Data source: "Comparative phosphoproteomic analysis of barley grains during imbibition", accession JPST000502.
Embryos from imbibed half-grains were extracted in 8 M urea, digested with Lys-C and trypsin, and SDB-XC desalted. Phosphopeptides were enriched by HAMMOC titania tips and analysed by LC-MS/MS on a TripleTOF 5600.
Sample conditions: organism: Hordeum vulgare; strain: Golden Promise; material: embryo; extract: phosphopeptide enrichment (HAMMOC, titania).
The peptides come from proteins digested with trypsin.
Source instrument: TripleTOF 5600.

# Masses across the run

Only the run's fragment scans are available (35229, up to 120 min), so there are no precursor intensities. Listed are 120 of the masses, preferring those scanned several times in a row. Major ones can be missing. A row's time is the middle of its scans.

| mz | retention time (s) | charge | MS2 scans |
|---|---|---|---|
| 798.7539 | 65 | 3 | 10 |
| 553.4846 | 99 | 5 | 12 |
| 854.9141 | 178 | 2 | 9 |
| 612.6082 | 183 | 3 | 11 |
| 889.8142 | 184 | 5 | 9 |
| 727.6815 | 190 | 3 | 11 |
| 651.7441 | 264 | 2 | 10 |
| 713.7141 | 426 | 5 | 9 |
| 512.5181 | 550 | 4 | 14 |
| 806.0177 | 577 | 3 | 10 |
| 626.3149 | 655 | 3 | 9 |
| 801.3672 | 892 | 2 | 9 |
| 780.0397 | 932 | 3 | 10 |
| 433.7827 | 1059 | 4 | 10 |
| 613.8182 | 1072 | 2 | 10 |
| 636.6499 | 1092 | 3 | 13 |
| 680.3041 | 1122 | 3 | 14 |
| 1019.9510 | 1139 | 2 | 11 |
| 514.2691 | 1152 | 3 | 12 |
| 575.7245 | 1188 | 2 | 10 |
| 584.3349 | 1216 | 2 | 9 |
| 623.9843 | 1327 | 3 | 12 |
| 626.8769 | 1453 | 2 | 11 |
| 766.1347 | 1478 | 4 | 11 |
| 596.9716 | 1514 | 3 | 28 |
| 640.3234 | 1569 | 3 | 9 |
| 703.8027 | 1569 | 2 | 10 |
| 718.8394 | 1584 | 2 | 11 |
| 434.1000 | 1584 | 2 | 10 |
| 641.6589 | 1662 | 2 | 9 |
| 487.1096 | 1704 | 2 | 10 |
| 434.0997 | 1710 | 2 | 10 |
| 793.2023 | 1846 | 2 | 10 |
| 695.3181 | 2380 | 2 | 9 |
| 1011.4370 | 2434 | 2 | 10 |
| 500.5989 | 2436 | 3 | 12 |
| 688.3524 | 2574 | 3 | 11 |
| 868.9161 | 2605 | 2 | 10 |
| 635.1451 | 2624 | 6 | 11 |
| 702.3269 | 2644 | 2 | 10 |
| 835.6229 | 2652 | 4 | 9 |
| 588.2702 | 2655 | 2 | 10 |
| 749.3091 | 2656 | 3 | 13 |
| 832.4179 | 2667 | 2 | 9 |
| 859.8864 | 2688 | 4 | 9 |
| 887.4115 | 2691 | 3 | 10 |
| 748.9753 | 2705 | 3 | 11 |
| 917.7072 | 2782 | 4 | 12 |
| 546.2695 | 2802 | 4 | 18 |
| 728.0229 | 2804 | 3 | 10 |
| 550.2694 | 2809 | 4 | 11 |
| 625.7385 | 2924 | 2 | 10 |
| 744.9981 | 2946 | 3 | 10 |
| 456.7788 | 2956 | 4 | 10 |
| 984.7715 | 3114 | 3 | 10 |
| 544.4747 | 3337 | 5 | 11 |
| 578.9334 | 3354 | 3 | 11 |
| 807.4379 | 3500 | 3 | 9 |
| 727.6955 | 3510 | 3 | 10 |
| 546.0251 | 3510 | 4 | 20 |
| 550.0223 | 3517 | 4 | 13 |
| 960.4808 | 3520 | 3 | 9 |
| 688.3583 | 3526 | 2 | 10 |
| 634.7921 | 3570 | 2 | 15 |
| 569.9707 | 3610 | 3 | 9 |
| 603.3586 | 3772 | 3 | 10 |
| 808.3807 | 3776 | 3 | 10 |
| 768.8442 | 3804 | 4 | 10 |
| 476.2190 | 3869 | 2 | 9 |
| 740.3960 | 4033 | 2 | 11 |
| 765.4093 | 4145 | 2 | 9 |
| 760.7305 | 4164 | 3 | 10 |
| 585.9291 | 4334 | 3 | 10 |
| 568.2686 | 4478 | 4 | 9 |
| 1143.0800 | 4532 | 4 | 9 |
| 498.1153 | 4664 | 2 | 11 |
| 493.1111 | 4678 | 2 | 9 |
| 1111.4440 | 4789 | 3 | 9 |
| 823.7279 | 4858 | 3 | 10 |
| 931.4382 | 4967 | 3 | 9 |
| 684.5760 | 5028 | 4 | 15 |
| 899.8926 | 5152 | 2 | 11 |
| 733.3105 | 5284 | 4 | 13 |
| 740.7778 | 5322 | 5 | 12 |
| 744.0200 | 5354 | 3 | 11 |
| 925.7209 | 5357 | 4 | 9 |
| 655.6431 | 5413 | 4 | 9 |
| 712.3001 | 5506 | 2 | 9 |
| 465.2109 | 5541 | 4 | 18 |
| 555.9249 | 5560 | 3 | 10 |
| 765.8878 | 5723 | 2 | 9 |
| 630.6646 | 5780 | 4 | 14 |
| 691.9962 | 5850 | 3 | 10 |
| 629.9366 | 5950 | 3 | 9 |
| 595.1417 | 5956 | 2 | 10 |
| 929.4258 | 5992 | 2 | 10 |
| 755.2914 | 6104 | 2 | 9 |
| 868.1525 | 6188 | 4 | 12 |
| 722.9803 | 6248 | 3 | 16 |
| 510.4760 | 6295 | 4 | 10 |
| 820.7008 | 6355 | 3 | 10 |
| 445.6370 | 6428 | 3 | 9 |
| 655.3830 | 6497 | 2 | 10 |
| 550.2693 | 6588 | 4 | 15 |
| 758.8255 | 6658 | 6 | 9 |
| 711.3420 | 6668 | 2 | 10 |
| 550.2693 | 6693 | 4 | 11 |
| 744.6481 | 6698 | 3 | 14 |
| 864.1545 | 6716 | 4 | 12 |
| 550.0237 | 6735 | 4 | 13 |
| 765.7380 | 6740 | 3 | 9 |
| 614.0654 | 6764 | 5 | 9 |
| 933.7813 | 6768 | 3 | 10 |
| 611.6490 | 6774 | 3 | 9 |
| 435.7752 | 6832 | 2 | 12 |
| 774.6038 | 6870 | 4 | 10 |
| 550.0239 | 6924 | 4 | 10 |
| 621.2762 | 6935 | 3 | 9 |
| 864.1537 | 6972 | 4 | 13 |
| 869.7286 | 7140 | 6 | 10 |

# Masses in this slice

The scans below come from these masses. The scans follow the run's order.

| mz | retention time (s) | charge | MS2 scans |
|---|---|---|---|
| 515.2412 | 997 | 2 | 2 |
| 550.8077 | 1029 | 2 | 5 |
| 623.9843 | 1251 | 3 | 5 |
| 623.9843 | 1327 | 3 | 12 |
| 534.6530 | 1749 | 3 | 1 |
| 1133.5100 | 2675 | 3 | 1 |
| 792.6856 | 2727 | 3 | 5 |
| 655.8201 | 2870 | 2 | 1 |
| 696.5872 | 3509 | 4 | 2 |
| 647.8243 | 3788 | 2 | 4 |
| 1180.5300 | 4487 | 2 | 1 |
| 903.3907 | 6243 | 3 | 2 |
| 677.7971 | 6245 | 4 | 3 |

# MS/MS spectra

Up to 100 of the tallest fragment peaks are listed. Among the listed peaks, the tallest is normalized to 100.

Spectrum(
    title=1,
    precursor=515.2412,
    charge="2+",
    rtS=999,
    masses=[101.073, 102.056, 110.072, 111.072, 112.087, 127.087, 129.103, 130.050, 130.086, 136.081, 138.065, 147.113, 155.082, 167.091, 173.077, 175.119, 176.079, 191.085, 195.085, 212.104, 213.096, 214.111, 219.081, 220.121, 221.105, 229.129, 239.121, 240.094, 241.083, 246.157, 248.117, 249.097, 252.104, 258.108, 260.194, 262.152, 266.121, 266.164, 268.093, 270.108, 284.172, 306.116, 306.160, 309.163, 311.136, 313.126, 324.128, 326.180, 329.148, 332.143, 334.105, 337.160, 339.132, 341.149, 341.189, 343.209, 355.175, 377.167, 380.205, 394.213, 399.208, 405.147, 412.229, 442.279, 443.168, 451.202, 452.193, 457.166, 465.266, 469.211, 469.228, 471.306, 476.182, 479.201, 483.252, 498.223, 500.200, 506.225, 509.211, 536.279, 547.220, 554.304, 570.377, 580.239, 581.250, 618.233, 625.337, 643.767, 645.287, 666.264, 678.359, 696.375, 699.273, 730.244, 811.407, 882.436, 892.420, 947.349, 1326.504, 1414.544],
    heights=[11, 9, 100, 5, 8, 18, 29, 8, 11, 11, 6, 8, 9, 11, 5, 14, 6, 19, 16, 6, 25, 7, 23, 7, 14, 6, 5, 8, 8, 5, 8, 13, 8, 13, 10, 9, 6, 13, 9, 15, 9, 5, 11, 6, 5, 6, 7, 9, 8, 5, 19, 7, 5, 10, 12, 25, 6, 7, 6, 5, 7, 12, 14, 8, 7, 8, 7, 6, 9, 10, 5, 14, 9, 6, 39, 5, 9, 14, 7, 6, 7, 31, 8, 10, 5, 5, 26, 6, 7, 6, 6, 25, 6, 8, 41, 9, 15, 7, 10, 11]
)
Candidate: M(ox)ADAAAAAGHK
Confidence: near certain, 99%
Explained peaks: 147.113 y1, 284.172 y2, 341.189 y3, 412.229 y4, 554.304 y6, 625.337 y7, 696.375 y8, 811.407 y9, 882.436 y10, 219.081 b2, 334.105 b3, 405.147 b4, 476.182 b5, 547.220 b6, 129.103 y1-H2O, 130.086 y1-NH3, 266.164 y2-H2O, 155.082 b2-CH4SO, 270.108 b3-CH4SO, 191.085 a2, 306.116 a3, 258.108 internal-ADA, 329.148 internal-ADAA, 337.160 internal-AAGH, 110.072 imm. H

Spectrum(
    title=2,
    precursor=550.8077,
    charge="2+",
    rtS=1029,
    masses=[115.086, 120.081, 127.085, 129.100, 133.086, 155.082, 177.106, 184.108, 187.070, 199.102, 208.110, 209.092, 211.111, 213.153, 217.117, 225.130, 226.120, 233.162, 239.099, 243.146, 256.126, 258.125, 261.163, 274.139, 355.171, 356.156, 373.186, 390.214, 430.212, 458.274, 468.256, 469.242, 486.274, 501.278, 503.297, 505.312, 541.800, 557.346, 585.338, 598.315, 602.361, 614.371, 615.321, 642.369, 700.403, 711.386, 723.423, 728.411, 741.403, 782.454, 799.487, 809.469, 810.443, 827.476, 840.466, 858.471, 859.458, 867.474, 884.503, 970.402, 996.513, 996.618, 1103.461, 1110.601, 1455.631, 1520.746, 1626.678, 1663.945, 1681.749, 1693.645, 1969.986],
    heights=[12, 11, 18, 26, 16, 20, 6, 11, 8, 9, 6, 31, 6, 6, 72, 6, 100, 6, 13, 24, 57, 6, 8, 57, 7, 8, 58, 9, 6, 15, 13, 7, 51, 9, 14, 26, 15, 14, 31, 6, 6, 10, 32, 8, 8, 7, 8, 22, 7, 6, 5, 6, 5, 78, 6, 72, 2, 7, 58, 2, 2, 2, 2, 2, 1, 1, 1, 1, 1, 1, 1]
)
Candidate: NKPQFLVGPT
Confidence: near certain, 99%
Explained peaks: 217.117 y2, 274.139 y3, 858.471 y8, 243.146 b2, 468.256 b4, 615.321 b5, 728.411 b6, 827.476 b7, 884.503 b8, 256.126 y3-H2O, 840.466 y8-H2O, 225.130 b2-H2O, 226.120 b2-NH3, 711.386 b6-NH3, 809.469 b7-H2O, 810.443 b7-NH3, 867.474 b8-NH3, 799.487 a7, 541.800 p-H2O²⁺, 127.085 internal-GP-CO, 155.082 internal-GP, 373.186 internal-PQF, 486.274 internal-PQFL, 501.278 internal-KPQF, 585.338 internal-PQFLV, 120.081 imm. F

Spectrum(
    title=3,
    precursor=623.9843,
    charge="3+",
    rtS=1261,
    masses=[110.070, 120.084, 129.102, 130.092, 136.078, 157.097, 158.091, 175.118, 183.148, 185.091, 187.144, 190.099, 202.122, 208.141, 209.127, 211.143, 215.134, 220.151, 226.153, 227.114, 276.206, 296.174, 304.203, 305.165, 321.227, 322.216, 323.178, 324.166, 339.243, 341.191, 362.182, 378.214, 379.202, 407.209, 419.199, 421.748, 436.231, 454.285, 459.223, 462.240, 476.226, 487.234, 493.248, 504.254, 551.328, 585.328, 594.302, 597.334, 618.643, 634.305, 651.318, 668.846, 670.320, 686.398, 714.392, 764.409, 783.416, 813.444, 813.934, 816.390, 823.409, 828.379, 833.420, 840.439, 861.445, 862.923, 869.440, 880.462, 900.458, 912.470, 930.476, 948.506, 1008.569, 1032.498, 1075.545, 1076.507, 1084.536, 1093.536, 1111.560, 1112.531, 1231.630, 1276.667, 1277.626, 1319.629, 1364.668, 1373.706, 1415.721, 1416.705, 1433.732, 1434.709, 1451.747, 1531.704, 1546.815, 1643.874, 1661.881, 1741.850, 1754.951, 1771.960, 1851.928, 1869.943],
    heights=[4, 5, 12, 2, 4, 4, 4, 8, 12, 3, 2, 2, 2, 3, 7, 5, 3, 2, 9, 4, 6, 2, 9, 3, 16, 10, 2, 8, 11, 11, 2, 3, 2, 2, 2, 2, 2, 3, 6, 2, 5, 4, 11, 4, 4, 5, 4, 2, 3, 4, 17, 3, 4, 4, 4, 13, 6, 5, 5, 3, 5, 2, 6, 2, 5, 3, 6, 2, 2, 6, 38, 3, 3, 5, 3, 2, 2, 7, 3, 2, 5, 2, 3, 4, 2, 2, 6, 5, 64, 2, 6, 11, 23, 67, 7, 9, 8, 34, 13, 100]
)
Candidate: KPLPSRYPS(ph)LGTGGGFR
Confidence: near certain, 99%
Explained peaks: 175.118 y1, 379.202 y3, 436.231 y4, 493.248 y5, 594.302 y6, 651.318 y7, 764.409 y8, 1531.704 y14, 1741.850 y16, 226.153 b2, 339.243 b3, 421.748 b7²⁺, 1276.667 b11, 1434.709 b13, 158.091 y1-NH3, 305.165 y2-NH3, 362.182 y3-NH3, 419.199 y4-NH3, 476.226 y5-NH3, 634.305 y7-NH3, 833.420 y9-H3PO4, 930.476 y10-H3PO4, 1093.536 y11-H3PO4, 668.846 y13-H3PO4²⁺, 1433.732 y14-H3PO4, 1546.815 y15-H3PO4, 1643.874 y16-H3PO4, 862.923 y16-NH3²⁺, 208.141 b2-H2O, 209.127 b2-NH3, 321.227 b3-H2O, 322.216 b3-NH3, 1008.569 b9-H3PO4, 1416.705 b13-H2O, 1869.943 p, 157.097 internal-PS-CO, 183.148 internal-PL-CO, 185.091 internal-PS, 211.143 internal-PL, 341.191 internal-PSR, 504.254 internal-PSRY, 551.328 internal-PLPSR, 714.392 internal-PLPSRY, 120.084 imm. F, 136.078 imm. Y

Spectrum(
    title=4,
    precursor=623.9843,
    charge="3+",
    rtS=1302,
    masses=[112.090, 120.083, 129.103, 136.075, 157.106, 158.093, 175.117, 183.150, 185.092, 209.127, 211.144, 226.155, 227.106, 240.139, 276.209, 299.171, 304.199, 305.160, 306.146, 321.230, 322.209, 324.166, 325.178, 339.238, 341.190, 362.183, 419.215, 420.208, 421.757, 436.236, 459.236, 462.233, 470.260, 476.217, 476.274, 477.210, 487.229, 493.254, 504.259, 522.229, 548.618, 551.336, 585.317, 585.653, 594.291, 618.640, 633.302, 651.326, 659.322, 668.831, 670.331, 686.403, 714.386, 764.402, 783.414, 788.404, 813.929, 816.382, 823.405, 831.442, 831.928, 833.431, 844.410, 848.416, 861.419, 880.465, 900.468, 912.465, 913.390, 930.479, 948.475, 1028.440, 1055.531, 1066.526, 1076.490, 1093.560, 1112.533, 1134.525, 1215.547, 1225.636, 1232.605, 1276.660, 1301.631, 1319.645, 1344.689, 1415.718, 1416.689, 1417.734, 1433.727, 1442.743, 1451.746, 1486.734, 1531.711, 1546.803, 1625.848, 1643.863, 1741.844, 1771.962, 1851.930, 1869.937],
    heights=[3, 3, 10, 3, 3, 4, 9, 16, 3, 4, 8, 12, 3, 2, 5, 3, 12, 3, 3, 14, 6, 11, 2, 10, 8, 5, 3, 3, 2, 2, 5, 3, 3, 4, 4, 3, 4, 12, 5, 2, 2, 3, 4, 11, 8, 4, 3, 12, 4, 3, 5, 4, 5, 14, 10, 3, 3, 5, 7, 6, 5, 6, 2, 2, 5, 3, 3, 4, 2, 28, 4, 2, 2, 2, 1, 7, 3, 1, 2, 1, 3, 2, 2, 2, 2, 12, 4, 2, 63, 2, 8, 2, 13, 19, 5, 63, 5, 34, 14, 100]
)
Same precursor as scan 3. Recurring here: scan 3's y1, y4, y5, y6, y7, y8, y14 and y16.
Candidate: KPLPSRYPS(ph)LGTGGGFR
Confidence: near certain, 98%
Explained peaks: 175.117 y1, 436.236 y4, 493.254 y5, 594.291 y6, 651.326 y7, 764.402 y8, 1028.440 y10, 1531.711 y14, 1741.844 y16, 226.155 b2, 339.238 b3, 1276.660 b11, 848.416 b16²⁺, 158.093 y1-NH3, 305.160 y2-NH3, 362.183 y3-NH3, 476.217 y5-NH3, 633.302 y7-H2O, 833.431 y9-H3PO4, 913.390 y9-H2O, 930.479 y10-H3PO4, 1093.560 y11-H3PO4, 668.831 y13-H3PO4²⁺, 1433.727 y14-H3PO4, 1546.803 y15-H3PO4, 1643.863 y16-H3PO4, 209.127 b2-NH3, 321.230 b3-H2O, 322.209 b3-NH3, 1416.689 b13-H2O, 1869.937 p, 183.150 internal-PL-CO, 185.092 internal-PS, 211.144 internal-PL, 504.259 internal-PSRY, 120.083 imm. F, 136.075 imm. Y

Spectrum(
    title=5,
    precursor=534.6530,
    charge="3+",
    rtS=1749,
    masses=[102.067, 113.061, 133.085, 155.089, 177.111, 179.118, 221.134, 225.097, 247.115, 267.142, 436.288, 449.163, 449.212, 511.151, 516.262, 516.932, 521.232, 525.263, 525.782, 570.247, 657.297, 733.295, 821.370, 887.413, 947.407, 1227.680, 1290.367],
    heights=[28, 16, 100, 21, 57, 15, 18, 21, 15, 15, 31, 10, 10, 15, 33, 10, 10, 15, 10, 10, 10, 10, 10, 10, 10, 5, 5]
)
Candidate: not identified

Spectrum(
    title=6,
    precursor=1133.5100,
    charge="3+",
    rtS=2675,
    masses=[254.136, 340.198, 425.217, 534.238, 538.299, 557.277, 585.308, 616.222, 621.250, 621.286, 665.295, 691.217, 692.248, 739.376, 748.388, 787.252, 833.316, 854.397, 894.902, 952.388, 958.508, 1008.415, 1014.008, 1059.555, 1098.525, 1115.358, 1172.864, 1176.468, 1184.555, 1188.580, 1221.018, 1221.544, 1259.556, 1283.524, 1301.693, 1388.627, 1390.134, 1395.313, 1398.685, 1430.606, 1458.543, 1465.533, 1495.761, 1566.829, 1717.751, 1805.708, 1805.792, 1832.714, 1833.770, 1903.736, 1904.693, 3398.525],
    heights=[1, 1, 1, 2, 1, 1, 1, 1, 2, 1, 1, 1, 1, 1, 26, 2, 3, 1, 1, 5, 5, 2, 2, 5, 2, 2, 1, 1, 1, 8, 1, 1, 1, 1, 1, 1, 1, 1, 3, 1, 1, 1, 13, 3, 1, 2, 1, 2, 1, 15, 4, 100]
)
Candidate: KM(ox)EESPS(ph)PFQDGSTSQAPPIETPTVDAAATGR
Confidence: likely, 75%
Competing matches: KM(ox)EES(ph)PSPFQDGSTSQAPPIETPTVDAAATGR - long shot, 10%
Same sequence; the site is what is uncertain.
Explained peaks (best match): 958.508 y10, 1059.555 y11, 1188.580 y12, 1301.693 y13, 1495.761 y15, 748.388 y15²⁺, 1566.829 y16, 1014.008 y21²⁺, 621.250 b5, 1832.714 b16, 1903.736 b17, 952.388 b17²⁺, 1221.018 b22²⁺, 739.376 y15-H2O²⁺, 1805.792 b17-H3PO4, 3398.525 p

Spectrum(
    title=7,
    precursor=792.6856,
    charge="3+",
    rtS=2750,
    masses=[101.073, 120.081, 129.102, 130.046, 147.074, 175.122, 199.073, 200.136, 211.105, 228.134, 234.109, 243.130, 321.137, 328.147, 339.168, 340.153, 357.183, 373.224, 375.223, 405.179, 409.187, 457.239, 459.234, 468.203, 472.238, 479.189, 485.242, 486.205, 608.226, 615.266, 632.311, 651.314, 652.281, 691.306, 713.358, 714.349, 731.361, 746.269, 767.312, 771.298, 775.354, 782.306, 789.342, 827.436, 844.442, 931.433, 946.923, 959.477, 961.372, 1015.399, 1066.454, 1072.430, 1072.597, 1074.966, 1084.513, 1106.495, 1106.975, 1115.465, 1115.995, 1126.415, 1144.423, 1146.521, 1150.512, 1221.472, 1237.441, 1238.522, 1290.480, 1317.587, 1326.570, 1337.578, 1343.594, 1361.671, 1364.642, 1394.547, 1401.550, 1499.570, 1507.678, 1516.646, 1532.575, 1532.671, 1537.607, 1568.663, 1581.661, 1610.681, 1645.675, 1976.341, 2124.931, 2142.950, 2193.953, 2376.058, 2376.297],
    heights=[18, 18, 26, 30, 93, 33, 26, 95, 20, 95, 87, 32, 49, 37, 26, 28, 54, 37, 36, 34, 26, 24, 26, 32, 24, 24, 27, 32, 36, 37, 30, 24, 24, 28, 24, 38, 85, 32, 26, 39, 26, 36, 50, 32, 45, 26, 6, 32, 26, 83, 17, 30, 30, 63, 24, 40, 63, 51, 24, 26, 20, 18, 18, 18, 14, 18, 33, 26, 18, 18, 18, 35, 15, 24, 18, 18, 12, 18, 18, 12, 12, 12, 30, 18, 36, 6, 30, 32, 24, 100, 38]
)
Candidate: NLEGAFVLNQM(ox)QPEHDESSSQ
Confidence: near certain, 99%
Explained peaks: 147.074 y1, 234.109 y2, 321.137 y3, 1015.399 y9, 1290.480 y11, 1532.575 y13, 1645.675 y14, 1074.966 y19²⁺, 228.134 b2, 357.183 b3, 485.242 b5, 632.311 b6, 731.361 b7, 844.442 b8, 1361.671 b12, 2142.950 b19, 771.298 y7-H2O, 1126.415 y10-NH3, 1066.454 y19-NH3²⁺, 211.105 b2-NH3, 339.168 b3-H2O, 340.153 b3-NH3, 468.203 b5-NH3, 615.266 b6-NH3, 713.358 b7-H2O, 714.349 b7-NH3, 827.436 b8-NH3, 2124.931 b19-H2O, 1106.495 b20-H2O²⁺, 1106.975 b20-NH3²⁺, 200.136 a2, 457.239 a5, 2376.058 p, 405.179 internal-EGAF, 479.189 internal-PEHD, 120.081 imm. F

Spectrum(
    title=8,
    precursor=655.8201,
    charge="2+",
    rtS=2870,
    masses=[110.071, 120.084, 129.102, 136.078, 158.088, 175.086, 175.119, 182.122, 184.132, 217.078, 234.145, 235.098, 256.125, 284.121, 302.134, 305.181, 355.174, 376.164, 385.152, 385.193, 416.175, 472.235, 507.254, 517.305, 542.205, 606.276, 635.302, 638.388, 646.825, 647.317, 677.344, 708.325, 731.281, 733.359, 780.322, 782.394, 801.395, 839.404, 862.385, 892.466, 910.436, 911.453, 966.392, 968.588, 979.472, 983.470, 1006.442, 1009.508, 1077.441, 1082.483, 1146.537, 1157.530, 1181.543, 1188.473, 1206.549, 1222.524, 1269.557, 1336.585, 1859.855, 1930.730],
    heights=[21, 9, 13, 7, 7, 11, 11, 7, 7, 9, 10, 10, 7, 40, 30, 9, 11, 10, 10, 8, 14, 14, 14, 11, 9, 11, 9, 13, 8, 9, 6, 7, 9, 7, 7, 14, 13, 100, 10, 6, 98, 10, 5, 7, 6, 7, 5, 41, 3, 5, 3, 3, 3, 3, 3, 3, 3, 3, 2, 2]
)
Candidate: DSVVAGFQW(ox)ASK
Confidence: very likely, 90%
Explained peaks: 234.145 y2, 305.181 y3, 507.254 y4, 635.302 y5, 782.394 y6, 839.404 y7, 910.436 y8, 1009.508 y9, 302.134 b3, 472.235 b5, 129.102 y1-H2O, 284.121 b3-H2O, 1146.537 b11-H2O, 646.825 p-H2O²⁺, 647.317 p-NH3²⁺

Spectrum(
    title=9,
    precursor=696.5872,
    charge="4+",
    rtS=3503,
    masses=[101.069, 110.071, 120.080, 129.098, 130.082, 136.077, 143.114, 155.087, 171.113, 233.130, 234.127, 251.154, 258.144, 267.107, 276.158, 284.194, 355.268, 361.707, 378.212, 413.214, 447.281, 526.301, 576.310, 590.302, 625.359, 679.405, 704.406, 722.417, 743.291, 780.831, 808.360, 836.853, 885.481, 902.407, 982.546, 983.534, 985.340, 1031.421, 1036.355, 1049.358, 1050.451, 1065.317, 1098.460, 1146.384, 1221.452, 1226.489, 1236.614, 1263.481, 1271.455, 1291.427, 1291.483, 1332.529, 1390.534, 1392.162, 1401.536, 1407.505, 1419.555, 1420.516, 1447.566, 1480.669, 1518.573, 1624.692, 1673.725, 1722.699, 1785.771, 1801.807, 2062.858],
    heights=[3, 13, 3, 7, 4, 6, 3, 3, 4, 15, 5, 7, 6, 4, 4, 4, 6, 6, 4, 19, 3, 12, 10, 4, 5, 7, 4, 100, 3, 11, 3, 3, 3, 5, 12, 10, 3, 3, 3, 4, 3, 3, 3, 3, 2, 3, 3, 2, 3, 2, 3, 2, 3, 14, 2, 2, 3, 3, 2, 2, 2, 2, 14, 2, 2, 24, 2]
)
Candidate: LGLVEC(gsh)M(ox)NHELLQPYPVLHEK
Confidence: likely, 75%
Explained peaks: 276.158 y2, 413.214 y3, 526.301 y4, 625.359 y5, 722.417 y6, 361.707 y6²⁺, 885.481 y7, 982.546 y8, 171.113 b2, 284.194 b3, 1447.566 b10, 780.831 b11²⁺, 1673.725 b12, 1801.807 b13, 258.144 y2-H2O, 704.406 y6-H2O, 1392.162 p²⁺, 267.107 internal-HE, 576.310 internal-PVLHE, 101.069 imm. Q, 110.071 imm. H, 136.077 imm. Y

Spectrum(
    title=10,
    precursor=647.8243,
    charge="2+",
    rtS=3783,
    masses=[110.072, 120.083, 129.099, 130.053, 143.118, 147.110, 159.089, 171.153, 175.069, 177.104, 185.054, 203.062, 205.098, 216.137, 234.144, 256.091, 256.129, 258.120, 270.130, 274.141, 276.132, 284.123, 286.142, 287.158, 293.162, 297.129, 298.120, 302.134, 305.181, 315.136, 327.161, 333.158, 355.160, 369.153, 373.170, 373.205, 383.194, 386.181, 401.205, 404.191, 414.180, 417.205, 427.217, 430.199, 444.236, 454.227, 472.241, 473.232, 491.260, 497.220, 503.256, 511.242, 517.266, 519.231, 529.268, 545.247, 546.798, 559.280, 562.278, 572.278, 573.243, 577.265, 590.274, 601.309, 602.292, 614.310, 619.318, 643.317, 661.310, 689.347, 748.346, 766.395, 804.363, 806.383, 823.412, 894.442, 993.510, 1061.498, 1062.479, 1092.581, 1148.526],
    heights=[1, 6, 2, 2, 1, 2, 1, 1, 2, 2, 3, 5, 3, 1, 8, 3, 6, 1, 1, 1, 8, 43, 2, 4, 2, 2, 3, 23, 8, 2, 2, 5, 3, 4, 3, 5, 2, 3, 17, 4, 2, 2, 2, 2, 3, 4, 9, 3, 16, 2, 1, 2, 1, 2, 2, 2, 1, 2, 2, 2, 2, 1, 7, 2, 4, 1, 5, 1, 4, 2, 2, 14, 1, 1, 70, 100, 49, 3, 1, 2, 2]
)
Against scan 8, the neutral mass is about 15.99 Da lighter. Shared peaks include scan 8's b3, b5, y2 and y3. Shifted by that mass: scan 8's y4 to 491.260, y5 to 619.318, y6 to 766.395, y7 to 823.412, y8 to 894.442.
Candidate: DSVVAGFQWASK
Confidence: near certain, 99%
Explained peaks: 147.110 y1, 234.144 y2, 305.181 y3, 491.260 y4, 619.318 y5, 766.395 y6, 823.412 y7, 894.442 y8, 993.510 y9, 1092.581 y10, 546.798 y10²⁺, 203.062 b2, 302.134 b3, 401.205 b4, 472.241 b5, 529.268 b6, 1061.498 b10, 1148.526 b11, 216.137 y2-H2O, 601.309 y5-H2O, 602.292 y5-NH3, 806.383 y7-NH3, 185.054 b2-H2O, 284.123 b3-H2O, 383.194 b4-H2O, 454.227 b5-H2O, 511.242 b6-H2O, 175.069 a2, 274.141 a3, 373.205 a4, 177.104 internal-GF-CO, 205.098 internal-GF, 276.132 internal-FQ, 333.158 internal-GFQ, 386.181 internal-QWA, 404.191 internal-AGFQ, 519.231 internal-GFQW, 120.083 imm. F, 159.089 imm. W

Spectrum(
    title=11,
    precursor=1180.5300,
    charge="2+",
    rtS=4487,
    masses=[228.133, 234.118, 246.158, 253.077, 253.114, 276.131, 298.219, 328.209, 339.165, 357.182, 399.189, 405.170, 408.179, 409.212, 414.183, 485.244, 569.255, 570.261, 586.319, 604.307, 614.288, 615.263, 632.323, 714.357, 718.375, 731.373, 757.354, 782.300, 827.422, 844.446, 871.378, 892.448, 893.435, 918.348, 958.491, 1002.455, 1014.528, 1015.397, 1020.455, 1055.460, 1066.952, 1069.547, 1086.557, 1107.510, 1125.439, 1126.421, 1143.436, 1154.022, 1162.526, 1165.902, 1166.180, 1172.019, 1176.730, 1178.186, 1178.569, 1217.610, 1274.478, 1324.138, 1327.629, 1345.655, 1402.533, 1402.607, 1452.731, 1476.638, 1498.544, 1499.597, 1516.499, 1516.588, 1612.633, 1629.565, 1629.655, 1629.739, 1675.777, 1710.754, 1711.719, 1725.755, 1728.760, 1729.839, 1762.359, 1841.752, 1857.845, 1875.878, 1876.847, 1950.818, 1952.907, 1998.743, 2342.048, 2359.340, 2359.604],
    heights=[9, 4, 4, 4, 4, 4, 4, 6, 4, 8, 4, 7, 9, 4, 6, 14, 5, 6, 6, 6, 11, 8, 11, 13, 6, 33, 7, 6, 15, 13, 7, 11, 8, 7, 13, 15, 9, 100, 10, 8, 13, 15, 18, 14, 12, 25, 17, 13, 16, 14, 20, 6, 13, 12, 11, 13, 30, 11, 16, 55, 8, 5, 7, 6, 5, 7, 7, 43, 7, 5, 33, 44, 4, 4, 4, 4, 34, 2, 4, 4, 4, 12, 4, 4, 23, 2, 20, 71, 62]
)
Compared with scan 7, the neutral mass is about 15.99 Da lighter. The peaks in common include that scan's b2, b3, b5, b7, b8 and y9. Shifted by that mass, divided by the ion's charge: scan 7's b12 to 1345.655, y11 to 1274.478, y13 to 1516.588, y14 to 1629.655, y19²⁺ to 1066.952.
Candidate: NLEGAFVLNQMQPEHDESSSQ
Confidence: near certain, 99%
Explained peaks: 408.179 y4, 918.348 y8, 1015.397 y9, 1143.436 y10, 1274.478 y11, 1402.533 y12, 1516.588 y13, 1629.655 y14, 1728.760 y15, 1002.455 y18²⁺, 1066.952 y19²⁺, 228.133 b2, 357.182 b3, 485.244 b5, 731.373 b7, 844.446 b8, 958.491 b9, 1086.557 b10, 1217.610 b11, 1345.655 b12, 1952.907 b17, 1020.455 b18²⁺, 1107.510 b20²⁺, 1125.439 y10-H2O, 1126.421 y10-NH3, 1499.597 y13-NH3, 1612.633 y14-NH3, 1710.754 y15-H2O, 1711.719 y15-NH3, 339.165 b3-H2O, 614.288 b6-H2O, 714.357 b7-NH3, 827.422 b8-NH3, 1069.547 b10-NH3, 1327.629 b12-H2O, 1055.460 b19-NH3²⁺, 1172.019 p-NH3²⁺

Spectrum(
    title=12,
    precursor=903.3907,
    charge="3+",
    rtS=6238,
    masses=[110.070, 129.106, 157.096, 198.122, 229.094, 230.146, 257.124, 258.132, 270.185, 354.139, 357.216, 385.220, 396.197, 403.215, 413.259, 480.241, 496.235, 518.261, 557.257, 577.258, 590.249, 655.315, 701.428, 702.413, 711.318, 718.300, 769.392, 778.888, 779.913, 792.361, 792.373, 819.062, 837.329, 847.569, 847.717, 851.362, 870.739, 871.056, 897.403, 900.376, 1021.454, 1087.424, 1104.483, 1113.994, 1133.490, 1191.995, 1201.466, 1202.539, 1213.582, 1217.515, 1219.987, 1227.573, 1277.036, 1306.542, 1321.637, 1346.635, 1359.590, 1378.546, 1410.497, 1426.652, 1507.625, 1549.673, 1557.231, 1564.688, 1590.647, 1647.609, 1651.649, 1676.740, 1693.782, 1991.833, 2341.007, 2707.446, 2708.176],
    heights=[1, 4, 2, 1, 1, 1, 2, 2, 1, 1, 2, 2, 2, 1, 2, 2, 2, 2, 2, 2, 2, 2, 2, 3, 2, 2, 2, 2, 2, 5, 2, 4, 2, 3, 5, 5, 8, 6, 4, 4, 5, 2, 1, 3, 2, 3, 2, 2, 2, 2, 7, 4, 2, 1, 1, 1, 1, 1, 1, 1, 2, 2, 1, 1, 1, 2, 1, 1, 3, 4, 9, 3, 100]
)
Candidate: GVLGGGGAFADRS(ph)GQGGYGGDHHDQQK
Confidence: very likely, 90%
Explained peaks: 518.261 y4, 655.315 y5, 792.373 y6, 1021.454 y9, 1219.987 y24²⁺, 851.362 y25³⁺, 157.096 b2, 270.185 b3, 1217.515 b25²⁺, 385.220 y3-H2O, 1113.994 y22-H3PO4²⁺, 2341.007 y24-H3PO4, 1227.573 y25-H3PO4²⁺, 769.392 b10-H2O, 1507.625 b17-NH3, 1087.424 b23-NH3²⁺, 1104.483 b24-H3PO4²⁺, 870.739 p-H3PO4³⁺, 897.403 p-H2O³⁺, 2708.176 p, 229.094 internal-GGGG, 110.070 imm. H

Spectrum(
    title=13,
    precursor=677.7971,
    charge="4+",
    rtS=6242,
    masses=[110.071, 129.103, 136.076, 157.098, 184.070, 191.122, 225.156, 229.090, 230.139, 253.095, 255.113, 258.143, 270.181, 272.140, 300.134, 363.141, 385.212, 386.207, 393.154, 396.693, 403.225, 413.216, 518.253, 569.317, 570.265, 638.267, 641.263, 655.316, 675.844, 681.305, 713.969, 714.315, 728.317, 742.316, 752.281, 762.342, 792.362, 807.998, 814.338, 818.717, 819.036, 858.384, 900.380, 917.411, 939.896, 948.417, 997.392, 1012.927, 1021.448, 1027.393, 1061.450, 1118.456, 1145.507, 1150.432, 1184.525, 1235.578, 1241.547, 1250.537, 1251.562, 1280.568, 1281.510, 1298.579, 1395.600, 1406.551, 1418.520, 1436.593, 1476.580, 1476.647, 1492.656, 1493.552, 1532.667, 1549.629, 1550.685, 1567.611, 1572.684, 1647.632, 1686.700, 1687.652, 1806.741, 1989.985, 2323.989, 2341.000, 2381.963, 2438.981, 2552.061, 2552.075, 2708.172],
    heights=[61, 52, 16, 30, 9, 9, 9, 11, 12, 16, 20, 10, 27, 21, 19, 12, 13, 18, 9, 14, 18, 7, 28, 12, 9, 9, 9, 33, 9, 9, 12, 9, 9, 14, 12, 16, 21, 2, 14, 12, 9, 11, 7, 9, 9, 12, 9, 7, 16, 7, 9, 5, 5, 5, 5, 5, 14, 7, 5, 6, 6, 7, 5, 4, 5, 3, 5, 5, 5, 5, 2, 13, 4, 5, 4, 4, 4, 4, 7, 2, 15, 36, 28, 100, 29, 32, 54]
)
Same neutral mass as scan 12, at another charge and at about the same time. The peaks in common include scan 12's b2, b3, y4, y5, y6 and y9.
Candidate: GVLGGGGAFADRS(ph)GQGGYGGDHHDQQK
Confidence: very likely, 95%
Explained peaks: 403.225 y3, 518.253 y4, 655.316 y5, 792.362 y6, 396.693 y6²⁺, 1021.448 y9, 1184.525 y10, 1241.547 y11, 742.316 y14²⁺, 1806.741 y16, 641.263 y17³⁺, 713.969 y19³⁺, 2381.963 y23, 2438.981 y24, 2552.075 y25, 157.098 b2, 270.181 b3, 1281.510 b26²⁺, 258.143 y2-NH3, 386.207 y3-NH3, 1061.450 y19-H2O²⁺, 2341.000 y24-H3PO4, 129.103 a2, 2708.172 p, 253.095 internal-DH, 110.071 imm. H, 136.076 imm. Y

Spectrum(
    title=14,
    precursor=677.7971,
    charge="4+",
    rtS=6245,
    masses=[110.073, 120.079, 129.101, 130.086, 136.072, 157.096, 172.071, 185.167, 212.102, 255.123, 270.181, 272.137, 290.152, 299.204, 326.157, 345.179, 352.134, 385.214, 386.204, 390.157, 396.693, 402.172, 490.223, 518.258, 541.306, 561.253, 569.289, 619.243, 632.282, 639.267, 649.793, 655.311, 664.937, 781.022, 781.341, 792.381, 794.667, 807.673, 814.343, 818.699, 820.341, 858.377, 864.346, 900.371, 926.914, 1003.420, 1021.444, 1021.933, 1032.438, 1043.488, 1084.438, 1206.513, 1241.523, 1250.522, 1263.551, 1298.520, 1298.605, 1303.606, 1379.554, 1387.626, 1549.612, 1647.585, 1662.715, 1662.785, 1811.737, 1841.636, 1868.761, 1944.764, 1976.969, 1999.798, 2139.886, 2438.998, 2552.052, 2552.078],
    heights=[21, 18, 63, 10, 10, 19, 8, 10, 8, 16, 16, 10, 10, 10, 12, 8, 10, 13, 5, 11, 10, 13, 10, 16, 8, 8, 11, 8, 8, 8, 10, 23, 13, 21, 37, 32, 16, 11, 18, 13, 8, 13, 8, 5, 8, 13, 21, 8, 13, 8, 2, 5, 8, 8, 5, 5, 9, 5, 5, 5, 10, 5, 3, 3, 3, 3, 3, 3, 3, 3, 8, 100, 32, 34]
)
Same precursor as scan 13 and at about the same time. Recurring here: that scan's b3, y4, y5, y6²⁺, y9, y11, y24 and y25.
Candidate: GVLGGGGAFADRS(ph)GQGGYGGDHHDQQK
Confidence: very likely, 85%
Explained peaks: 518.258 y4, 655.311 y5, 792.381 y6, 396.693 y6²⁺, 1021.444 y9, 1241.523 y11, 664.937 y18³⁺, 2139.886 y19, 794.667 y23³⁺, 2438.998 y24, 2552.078 y25, 157.096 b2, 270.181 b3, 130.086 y1-NH3, 386.204 y3-NH3, 1003.420 y9-H2O, 864.346 b19-NH3²⁺, 129.101 a2, 172.071 internal-GGG, 272.137 internal-DR, 290.152 internal-AFA, 110.073 imm. H, 120.079 imm. F

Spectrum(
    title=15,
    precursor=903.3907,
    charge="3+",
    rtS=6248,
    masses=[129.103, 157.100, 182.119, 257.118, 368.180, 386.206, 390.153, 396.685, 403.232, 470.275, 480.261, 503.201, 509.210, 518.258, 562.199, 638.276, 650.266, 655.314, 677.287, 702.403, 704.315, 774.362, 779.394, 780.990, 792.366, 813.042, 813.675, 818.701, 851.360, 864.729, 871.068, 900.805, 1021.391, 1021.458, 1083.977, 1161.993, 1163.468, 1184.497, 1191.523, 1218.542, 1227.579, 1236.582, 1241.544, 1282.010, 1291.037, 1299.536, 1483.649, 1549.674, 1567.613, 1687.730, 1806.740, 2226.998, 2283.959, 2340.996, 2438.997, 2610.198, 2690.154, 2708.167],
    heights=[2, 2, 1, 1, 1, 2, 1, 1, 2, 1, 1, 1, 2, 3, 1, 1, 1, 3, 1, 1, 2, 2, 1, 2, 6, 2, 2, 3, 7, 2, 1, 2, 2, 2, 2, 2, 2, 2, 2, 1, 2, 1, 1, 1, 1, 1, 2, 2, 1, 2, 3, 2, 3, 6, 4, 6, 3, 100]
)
Same precursor as scan 12 and at about the same time. Shared peaks include scan 12's b2, y4, y5, y6, y9 and y25³⁺.
Candidate: GVLGGGGAFADRS(ph)GQGGYGGDHHDQQK
Confidence: very likely, 95%
Explained peaks: 403.232 y3, 518.258 y4, 655.314 y5, 792.366 y6, 396.685 y6²⁺, 1021.458 y9, 1184.497 y10, 1241.544 y11, 1483.649 y14, 1806.740 y16, 2438.997 y24, 813.675 y24³⁺, 851.360 y25³⁺, 157.100 b2, 1687.730 b18, 386.206 y3-NH3, 774.362 y6-H2O, 2226.998 y22-H3PO4, 2283.959 y23-H3PO4, 2340.996 y24-H3PO4, 480.261 b7-H2O, 129.103 a2, 2708.167 p, 390.153 internal-DHH, 509.210 internal-HDQQ

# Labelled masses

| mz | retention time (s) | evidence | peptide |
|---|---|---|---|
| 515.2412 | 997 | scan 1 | M(ox)ADAAAAAGHK |
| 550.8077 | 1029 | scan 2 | NKPQFLVGPT |
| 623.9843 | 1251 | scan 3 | KPLPSRYPS(ph)LGTGGGFR |
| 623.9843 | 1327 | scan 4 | KPLPSRYPS(ph)LGTGGGFR |
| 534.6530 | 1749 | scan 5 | unlabelled |
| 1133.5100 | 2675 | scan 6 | KM(ox)EESPS(ph)PFQDGSTSQAPPIETPTVDAAATGR (site uncertain) |
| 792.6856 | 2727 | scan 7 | NLEGAFVLNQM(ox)QPEHDESSSQ |
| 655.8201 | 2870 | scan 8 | DSVVAGFQW(ox)ASK |
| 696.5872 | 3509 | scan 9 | LGLVEC(gsh)M(ox)NHELLQPYPVLHEK (uncertain) |
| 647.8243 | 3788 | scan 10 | DSVVAGFQWASK |
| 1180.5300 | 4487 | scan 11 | NLEGAFVLNQMQPEHDESSSQ |
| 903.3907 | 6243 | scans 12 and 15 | GVLGGGGAFADRS(ph)GQGGYGGDHHDQQK |
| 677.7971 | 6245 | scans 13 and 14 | GVLGGGGAFADRS(ph)GQGGYGGDHHDQQK |